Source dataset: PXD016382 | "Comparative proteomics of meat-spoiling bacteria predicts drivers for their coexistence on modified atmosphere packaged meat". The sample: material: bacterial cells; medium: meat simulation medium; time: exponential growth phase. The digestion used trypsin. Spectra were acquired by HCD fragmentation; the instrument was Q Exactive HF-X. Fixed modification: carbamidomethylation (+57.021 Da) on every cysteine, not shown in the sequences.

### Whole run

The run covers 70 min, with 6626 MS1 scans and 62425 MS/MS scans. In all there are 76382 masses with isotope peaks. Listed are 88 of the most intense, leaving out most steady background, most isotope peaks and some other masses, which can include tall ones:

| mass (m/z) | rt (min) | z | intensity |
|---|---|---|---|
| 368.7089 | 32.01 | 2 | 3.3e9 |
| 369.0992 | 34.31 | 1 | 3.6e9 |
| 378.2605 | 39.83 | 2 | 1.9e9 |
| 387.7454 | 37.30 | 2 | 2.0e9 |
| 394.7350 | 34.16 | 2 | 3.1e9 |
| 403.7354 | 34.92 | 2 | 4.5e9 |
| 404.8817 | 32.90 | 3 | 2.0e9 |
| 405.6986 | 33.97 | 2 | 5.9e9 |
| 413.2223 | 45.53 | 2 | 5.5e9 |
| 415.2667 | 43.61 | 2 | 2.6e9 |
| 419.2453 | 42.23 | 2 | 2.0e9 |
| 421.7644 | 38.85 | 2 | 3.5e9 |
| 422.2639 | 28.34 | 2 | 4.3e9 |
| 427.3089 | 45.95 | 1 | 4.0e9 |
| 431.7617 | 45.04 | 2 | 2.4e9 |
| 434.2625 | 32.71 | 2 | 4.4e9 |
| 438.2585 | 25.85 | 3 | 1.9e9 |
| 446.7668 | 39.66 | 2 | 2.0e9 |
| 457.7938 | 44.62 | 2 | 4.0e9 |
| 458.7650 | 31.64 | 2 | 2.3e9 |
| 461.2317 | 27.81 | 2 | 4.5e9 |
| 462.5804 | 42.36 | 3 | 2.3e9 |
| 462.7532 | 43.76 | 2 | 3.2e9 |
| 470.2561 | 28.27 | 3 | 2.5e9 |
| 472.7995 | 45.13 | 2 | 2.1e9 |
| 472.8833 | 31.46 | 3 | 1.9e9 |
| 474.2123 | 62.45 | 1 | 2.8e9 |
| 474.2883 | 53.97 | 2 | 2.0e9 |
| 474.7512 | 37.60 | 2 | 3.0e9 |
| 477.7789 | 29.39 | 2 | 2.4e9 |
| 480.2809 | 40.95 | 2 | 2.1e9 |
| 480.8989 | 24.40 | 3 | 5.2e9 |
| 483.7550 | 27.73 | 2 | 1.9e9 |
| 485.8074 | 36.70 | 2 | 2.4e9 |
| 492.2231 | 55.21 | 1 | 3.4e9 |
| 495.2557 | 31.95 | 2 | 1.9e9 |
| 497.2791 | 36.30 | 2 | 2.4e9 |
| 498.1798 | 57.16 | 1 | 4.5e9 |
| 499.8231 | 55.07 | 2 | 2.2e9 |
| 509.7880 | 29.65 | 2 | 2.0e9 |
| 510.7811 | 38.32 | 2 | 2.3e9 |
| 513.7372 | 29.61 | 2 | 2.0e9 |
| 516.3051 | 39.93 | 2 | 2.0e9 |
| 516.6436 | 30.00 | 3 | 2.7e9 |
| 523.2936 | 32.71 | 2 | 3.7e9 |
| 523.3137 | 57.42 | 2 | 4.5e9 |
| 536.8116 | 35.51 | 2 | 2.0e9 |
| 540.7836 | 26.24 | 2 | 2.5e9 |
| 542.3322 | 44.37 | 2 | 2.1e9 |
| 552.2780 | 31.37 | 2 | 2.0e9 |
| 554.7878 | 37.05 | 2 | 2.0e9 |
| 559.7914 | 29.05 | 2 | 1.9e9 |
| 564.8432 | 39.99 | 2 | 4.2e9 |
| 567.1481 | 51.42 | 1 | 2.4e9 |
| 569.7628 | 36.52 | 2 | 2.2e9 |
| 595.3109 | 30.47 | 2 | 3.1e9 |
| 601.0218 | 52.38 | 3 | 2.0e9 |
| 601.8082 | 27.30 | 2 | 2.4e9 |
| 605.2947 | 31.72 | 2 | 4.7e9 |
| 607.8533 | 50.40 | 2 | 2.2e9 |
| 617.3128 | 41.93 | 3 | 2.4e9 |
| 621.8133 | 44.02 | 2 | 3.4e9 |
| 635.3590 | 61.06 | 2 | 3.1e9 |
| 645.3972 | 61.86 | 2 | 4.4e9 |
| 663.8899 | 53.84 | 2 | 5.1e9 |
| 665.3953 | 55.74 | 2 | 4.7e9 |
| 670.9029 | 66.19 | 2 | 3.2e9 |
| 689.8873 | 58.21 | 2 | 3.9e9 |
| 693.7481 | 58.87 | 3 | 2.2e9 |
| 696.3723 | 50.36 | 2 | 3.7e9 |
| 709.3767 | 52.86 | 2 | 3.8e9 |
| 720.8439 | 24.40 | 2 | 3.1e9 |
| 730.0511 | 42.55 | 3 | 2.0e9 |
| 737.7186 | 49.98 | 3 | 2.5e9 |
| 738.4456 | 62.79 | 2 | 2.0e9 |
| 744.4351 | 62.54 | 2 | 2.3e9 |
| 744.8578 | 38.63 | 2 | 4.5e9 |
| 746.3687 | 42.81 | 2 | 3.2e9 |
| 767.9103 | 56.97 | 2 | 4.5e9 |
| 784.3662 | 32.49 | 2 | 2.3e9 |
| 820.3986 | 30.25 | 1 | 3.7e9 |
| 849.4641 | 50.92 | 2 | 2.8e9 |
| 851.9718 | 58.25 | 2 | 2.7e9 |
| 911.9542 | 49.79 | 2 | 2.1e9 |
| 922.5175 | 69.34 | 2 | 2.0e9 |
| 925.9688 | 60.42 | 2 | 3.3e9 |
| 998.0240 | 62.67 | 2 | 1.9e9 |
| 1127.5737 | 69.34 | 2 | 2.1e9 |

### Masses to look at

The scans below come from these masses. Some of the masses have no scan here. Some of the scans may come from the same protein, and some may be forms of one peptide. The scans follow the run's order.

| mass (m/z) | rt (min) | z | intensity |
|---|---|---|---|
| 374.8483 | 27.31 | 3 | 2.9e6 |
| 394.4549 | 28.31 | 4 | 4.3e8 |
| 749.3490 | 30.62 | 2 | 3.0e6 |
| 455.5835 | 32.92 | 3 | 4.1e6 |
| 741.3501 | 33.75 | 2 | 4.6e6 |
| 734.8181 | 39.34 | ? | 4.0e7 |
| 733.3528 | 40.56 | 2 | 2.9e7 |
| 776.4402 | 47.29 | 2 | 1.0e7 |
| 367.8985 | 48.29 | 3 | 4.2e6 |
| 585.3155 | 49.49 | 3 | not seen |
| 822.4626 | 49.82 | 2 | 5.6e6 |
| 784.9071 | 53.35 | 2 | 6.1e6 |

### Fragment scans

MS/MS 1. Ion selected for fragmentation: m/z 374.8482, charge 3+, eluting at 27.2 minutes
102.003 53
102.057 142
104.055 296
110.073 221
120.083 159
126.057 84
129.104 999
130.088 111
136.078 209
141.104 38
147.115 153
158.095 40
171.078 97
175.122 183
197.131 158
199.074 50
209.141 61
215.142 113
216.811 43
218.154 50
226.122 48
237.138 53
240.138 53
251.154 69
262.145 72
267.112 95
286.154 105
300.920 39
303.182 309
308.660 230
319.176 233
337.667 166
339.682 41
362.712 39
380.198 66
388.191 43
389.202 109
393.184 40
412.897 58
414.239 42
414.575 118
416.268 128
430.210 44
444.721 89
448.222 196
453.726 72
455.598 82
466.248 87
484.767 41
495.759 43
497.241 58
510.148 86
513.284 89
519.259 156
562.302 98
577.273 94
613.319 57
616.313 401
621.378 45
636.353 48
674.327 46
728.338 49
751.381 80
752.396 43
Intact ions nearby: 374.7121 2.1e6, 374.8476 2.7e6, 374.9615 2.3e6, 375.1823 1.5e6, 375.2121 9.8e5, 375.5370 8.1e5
Possible peptides:
1. ESEDRLMDK: 99%
Fragment ions: a1 (102.057), immonium M (104.055), y1-H2O (129.104), y1-NH3 (130.088), y1 (147.115), b2-H2O (199.074), y2 (262.145), y6-H2O++ (380.198), y6++ (389.202), y3 (393.184), y7-H2O++ (444.721), y7++ (453.726), y8++ (497.241)
Likely co-fragmented peptide: MKLHELKPAEGSR, 4+, precursor 374.71. Ions: y1 (175.122), y3 (319.176), y4 (448.222), y5 (519.259), y6 (616.313)

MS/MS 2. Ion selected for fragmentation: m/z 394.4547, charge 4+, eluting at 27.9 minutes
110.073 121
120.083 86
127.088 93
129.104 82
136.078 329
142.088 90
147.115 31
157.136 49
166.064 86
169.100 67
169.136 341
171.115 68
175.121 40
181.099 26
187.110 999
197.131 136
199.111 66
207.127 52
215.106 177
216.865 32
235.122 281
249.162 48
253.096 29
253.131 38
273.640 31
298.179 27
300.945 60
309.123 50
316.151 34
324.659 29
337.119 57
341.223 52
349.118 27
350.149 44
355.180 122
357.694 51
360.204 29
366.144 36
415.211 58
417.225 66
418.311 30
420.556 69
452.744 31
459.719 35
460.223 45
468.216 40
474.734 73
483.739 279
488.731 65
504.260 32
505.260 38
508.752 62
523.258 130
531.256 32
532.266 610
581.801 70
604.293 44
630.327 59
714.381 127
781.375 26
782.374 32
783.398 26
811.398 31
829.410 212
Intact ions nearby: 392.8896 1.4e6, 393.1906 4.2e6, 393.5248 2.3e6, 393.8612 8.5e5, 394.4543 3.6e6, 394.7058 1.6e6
Possible peptides:
1. ALEGVEFDLTHTDK: 30%
Fragment ions: immonium H (110.073), immonium F (120.083), y1-H2O (129.104), y1 (147.115), a2 (157.136), y6++ (357.694), y7++ (415.211), y8++ (488.731), y6 (714.381), y7-H2O (811.398), y7 (829.410)

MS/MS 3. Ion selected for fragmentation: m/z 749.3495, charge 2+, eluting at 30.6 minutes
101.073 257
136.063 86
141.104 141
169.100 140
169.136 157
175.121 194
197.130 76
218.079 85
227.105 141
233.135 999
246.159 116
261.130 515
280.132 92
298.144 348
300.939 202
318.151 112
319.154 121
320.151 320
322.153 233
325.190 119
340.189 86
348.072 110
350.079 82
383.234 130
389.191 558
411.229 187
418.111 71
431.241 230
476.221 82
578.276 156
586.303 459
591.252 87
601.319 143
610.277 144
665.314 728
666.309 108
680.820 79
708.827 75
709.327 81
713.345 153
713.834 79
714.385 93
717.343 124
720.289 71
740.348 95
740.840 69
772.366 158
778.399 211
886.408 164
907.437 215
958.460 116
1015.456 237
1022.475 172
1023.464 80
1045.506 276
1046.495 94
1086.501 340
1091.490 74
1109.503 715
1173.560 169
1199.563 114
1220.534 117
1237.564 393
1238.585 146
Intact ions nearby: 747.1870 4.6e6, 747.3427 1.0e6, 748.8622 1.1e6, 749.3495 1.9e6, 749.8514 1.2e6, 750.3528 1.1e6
Possible peptides:
1. M[+15.9949]LQSDEISM[+15.9949]GQAR: 99%
Fragment ions: immonium Q (101.073), y1 (175.121), b2-CH4SO (197.130), a2 (233.135), y2 (246.159), b2 (261.130), b3-CH4SO (325.190), b3 (389.191), y4 (431.241), b4 (476.221), y5 (578.276), b5 (591.252), y11-H2O++ (610.277), y6 (665.314), precursor-CH4SO++ (717.343), b6 (720.289), precursor-H2O++ (740.348), precursor-NH3++ (740.840), y7 (778.399), y8 (907.437), y9 (1022.475), y10-CH4SO (1045.506), y10-H2O (1091.490), y10 (1109.503), y11-CH4SO (1173.560), y11-NH3 (1220.534), y11 (1237.564)

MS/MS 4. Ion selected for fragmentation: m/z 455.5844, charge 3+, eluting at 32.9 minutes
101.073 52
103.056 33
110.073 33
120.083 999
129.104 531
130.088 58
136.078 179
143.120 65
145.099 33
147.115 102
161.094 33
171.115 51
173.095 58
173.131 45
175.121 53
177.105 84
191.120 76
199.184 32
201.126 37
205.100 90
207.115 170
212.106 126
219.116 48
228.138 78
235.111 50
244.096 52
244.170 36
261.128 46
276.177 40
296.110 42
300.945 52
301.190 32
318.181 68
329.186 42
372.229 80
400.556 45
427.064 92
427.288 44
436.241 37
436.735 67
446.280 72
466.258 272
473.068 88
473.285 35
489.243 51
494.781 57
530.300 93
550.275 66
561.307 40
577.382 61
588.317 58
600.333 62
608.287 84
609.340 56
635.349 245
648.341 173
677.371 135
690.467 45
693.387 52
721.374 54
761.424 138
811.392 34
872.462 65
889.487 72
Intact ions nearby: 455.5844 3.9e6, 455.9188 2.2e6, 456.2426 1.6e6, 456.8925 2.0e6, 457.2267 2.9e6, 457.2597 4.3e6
Possible peptides:
1. FGTAVQISDKGNK: 99%
Fragment ions: immonium Q (101.073), immonium F (120.083), y1-H2O (129.104), y1-NH3 (130.088), y1 (147.115), a2 (177.105), b2 (205.100), y3 (318.181), internal-QIS (329.186), y8-H2O++ (436.241), y8-NH3++ (436.735), y4 (446.280), y9++ (494.781), y10++ (530.300), y5 (561.307), y12-H2O++ (600.333), y12++ (609.340), y6 (648.341), y7 (761.424), y8-NH3 (872.462), y8 (889.487)

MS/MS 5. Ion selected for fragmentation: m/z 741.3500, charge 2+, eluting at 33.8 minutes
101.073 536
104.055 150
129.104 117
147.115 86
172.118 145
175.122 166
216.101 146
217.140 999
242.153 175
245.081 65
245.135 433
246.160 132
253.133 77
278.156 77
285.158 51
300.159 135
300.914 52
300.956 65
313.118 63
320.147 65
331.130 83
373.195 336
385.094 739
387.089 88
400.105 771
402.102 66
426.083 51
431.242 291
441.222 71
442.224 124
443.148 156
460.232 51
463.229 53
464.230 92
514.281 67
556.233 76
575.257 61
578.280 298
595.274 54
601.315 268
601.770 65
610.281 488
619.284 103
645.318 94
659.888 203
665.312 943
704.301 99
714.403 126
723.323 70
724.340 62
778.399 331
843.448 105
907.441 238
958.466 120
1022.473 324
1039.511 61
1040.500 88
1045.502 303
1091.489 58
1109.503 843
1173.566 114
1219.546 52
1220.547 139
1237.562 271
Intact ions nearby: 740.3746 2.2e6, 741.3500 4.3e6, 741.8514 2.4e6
Compared with scan 3, the neutral mass is about 16.00 Da lighter. Shared peaks include that scan's y4, y5, y6, y7, y8, y9, y10 and y11. Moved by the same mass: scan 3's b2 to 245.135, b3 to 373.195, b4 to 460.232, b5 to 575.257, b6 to 704.301.
Possible peptides:
1. MLQSDEISM[+15.9949]GQAR: 99%
Fragment ions: immonium Q (101.073), immonium M (104.055), y1 (175.122), internal-QS (216.101), a2 (217.140), internal-LQ (242.153), internal-DE (245.081), b2 (245.135), y2 (246.160), internal-QSD-H2O (313.118), internal-QSD (331.130), b3 (373.195), y4 (431.242), b4 (460.232), y5-CH4SO (514.281), b5 (575.257), y5 (578.280), y6-CH4SO (601.315), y11-H2O++ (610.281), y11++ (619.284), y6 (665.312), b6 (704.301), y7-CH4SO (714.403), y7 (778.399), y8-CH4SO (843.448), y8 (907.441), y9-CH4SO (958.466), y9 (1022.473), y10-CH4SO (1045.502), y10-H2O (1091.489), y10 (1109.503), y11-CH4SO (1173.566), y11-H2O (1219.546), y11-NH3 (1220.547), y11 (1237.562)

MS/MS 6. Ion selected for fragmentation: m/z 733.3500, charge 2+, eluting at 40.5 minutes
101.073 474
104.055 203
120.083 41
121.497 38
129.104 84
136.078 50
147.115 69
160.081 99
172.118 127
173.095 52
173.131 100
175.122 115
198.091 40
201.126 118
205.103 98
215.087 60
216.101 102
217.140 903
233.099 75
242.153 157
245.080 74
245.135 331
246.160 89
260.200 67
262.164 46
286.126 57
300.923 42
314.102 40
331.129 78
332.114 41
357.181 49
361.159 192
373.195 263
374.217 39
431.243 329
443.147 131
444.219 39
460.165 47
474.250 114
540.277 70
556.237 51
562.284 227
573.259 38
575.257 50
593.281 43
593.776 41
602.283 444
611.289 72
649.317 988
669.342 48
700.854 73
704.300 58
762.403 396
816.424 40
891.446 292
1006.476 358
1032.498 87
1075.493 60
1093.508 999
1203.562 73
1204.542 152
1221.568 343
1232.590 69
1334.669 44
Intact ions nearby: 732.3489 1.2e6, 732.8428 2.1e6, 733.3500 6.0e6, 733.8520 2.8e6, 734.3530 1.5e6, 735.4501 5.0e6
Compared with scan 5, the neutral mass is about 16.00 Da lighter. Recurring here: scan 5's b2, b3, b5, b6, y1, y2 and y4. Moved by the same mass: that scan's y5 to 562.284, y6 to 649.317, y7 to 762.403, y8 to 891.446, y9 to 1006.476.
Possible peptides:
1. MLQSDEISMGQAR: 99%
Fragment ions: immonium Q (101.073), immonium M (104.055), internal-IS-CO (173.131), y1 (175.122), internal-QS-H2O (198.091), internal-IS (201.126), internal-QS (216.101), a2 (217.140), internal-LQ (242.153), internal-DE (245.080), b2 (245.135), y2 (246.160), internal-SDE-H2O (314.102), internal-QSD (331.129), internal-SDE (332.114), b3 (373.195), y3 (374.217), y4 (431.243), y5 (562.284), b5 (575.257), y11-H2O++ (602.283), y11++ (611.289), y6 (649.317), b6 (704.300), y7 (762.403), y8 (891.446), y9 (1006.476), y10-H2O (1075.493), y10 (1093.508), y11-H2O (1203.562), y11-NH3 (1204.542), y11 (1221.568)

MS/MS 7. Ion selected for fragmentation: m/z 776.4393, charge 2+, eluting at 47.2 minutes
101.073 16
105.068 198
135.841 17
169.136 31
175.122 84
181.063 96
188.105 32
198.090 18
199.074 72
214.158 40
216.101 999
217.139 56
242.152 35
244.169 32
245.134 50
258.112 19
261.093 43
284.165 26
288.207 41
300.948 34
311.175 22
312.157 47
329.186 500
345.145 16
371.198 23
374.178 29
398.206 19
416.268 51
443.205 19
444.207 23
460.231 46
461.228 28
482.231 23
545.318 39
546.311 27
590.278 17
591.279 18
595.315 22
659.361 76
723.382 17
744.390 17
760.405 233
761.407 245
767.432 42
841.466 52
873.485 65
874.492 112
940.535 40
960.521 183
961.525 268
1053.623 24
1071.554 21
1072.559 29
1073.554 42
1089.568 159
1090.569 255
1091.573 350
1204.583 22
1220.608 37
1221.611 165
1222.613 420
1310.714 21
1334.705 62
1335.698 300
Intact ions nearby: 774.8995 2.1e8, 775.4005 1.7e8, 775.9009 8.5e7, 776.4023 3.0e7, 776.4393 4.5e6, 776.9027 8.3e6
Possible peptides:
1. QLEQLVNQLNQPK: 90%
Fragment ions: a1 (101.073), a2 (214.158), b2 (242.152), y2 (244.169), b3 (371.198), b4-NH3 (482.231), b5-NH3 (595.315), precursor-H2O++ (767.432), y7 (841.466), y8 (940.535), y9 (1053.623), y11 (1310.714)
Likely co-fragmented peptide: SQLMESITNEQLR, 2+, precursor 774.90. Ions: y1 (175.122), b2 (216.101), y2 (288.207), b3 (329.186), y3 (416.268), b4 (460.231), y5 (659.361), y6 (760.405), y8 (960.521), y9 (1089.568), y10 (1220.608)

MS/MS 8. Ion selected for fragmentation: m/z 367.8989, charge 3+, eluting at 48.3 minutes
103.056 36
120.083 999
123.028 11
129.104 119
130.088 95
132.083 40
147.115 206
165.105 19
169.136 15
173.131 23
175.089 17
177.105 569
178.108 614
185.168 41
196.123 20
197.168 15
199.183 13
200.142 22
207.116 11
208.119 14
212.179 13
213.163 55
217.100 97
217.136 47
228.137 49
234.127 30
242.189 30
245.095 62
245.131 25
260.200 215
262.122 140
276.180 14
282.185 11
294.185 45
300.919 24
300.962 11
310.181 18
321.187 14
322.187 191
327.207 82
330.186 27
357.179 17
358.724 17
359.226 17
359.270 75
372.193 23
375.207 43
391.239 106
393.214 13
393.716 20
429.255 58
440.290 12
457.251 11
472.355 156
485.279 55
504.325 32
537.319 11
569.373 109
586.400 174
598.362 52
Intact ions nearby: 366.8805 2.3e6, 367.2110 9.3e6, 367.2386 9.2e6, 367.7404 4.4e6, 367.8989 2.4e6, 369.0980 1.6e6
Possible peptides:
1. KQDLILPFK: 75%
Fragment ions: immonium F (120.083), y1-H2O (129.104), y1-NH3 (130.088), y1 (147.115), y3++ (196.123), y2 (294.185), internal-QDL (357.179), b3 (372.193), y3 (391.239), b4 (485.279), y4 (504.325), b5 (598.362)

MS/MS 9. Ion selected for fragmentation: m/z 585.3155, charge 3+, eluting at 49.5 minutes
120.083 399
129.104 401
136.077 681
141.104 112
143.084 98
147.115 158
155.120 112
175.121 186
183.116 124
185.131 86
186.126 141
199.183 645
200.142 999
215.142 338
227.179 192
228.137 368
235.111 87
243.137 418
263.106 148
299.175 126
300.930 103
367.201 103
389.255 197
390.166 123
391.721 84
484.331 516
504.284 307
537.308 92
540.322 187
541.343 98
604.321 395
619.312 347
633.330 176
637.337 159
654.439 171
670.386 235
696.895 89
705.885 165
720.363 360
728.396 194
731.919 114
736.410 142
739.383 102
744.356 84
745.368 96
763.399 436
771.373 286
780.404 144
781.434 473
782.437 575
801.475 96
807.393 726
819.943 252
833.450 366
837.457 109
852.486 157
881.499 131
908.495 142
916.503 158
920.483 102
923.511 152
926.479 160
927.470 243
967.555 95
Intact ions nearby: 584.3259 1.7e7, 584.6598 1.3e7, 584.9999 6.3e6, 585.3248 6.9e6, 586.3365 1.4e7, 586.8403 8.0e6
Possible peptides:
1. GKIEIEYLSTDDLTR selected as M+1: 99%
Fragment ions: immonium Y (136.077), b3-H2O++ (141.104), y1 (175.121), b2 (186.126), y3 (389.255), y4 (504.284), b5 (541.343), y5 (619.312), b6 (670.386), y6 (720.363), b13++ (739.383), y7 (807.393), b7 (833.450), y8 (920.483)

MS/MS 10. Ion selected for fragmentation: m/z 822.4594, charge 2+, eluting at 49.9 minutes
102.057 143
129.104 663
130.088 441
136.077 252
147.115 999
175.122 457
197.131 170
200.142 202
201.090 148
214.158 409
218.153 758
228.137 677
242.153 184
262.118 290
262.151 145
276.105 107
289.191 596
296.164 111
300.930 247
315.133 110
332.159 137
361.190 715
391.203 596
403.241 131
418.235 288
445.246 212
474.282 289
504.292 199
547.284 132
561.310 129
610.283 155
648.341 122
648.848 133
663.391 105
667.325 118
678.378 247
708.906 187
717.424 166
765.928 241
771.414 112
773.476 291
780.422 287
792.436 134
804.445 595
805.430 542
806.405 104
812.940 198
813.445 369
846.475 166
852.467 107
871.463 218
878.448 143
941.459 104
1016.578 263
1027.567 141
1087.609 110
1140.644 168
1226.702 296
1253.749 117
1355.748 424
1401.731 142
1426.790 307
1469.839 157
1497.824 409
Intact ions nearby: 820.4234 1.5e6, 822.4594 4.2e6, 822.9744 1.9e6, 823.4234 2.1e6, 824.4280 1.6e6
Possible peptides: no reliable match

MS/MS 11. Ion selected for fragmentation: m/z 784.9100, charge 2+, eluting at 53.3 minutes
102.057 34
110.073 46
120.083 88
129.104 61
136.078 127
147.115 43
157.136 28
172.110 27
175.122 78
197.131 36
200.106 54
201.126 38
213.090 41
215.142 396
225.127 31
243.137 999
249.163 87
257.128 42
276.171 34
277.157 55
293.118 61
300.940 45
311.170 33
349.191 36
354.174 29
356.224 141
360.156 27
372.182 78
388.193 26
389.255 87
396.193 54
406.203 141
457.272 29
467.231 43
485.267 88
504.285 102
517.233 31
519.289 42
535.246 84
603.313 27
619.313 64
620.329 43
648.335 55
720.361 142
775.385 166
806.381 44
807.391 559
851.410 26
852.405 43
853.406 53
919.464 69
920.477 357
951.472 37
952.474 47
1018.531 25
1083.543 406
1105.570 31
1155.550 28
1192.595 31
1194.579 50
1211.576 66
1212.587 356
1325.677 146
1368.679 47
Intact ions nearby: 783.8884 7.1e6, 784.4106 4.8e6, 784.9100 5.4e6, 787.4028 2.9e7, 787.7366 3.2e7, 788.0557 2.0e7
Possible peptides:
1. IEIEYLSTDDLTR selected as M+1: 99%
Fragment ions: immonium E (102.057), immonium Y (136.078), y1 (175.122), internal-LS (201.126), a2 (215.142), b2-H2O (225.127), b2 (243.137), internal-YL-CO (249.163), y2 (276.171), internal-YL (277.157), internal-EY (293.118), internal-EIE-H2O (354.174), b3 (356.224), internal-EIE (372.182), internal-IEY-H2O (388.193), y3 (389.255), internal-IEY (406.203), a4 (457.272), b4 (485.267), y4 (504.285), internal-IEYL (519.289), internal-EIEY (535.246), y5 (619.313), b5 (648.335), y6 (720.361), y7 (807.391), y8 (920.477), y9 (1083.543), y10-H2O (1194.579), y10 (1212.587), y11 (1325.677)

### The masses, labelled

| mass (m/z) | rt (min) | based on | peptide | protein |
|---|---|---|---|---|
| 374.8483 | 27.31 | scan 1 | ESEDRLMDK | ParB/RepB/Spo0J family partition protein (A0AAW9K135) |
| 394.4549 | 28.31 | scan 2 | ALEGVEFDLTHTDK (only a guess) | SpaA isopeptide-forming pilin-related protein (A0AAW9K7N1), if the peptide is right |
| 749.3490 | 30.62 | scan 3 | M[+15.9949]LQSDEISM[+15.9949]GQAR | ParB/RepB/Spo0J family partition protein (A0AAW9K135) |
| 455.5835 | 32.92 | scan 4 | FGTAVQISDKGNK | ParB/RepB/Spo0J family partition protein (A0AAW9K135) |
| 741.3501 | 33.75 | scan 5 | MLQSDEISM[+15.9949]GQAR | ParB/RepB/Spo0J family partition protein (A0AAW9K135) |
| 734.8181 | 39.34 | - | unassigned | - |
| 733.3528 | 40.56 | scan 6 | MLQSDEISMGQAR | ParB/RepB/Spo0J family partition protein (A0AAW9K135) |
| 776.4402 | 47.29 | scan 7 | QLEQLVNQLNQPK | ParB/RepB/Spo0J family partition protein (A0AAW9K135) |
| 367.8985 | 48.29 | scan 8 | KQDLILPFK (uncertain) | rpoC, if the peptide is right |
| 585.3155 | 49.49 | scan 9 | GKIEIEYLSTDDLTR selected as M+1 | ParB/RepB/Spo0J family partition protein (A0AAW9K135) |
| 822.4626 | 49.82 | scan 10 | unassigned | - |
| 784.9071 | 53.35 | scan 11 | IEIEYLSTDDLTR selected as M+1 | ParB/RepB/Spo0J family partition protein (A0AAW9K135) |

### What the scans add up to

- Scans 1, 3, 4, 5, 6, 7, 9 and 11: 6 peptides of ParB/RepB/Spo0J family partition protein (RAK27_13050, A0AAW9K135). These scans cover residues 179-191, 218-230 and 248-284 of its 297 residues.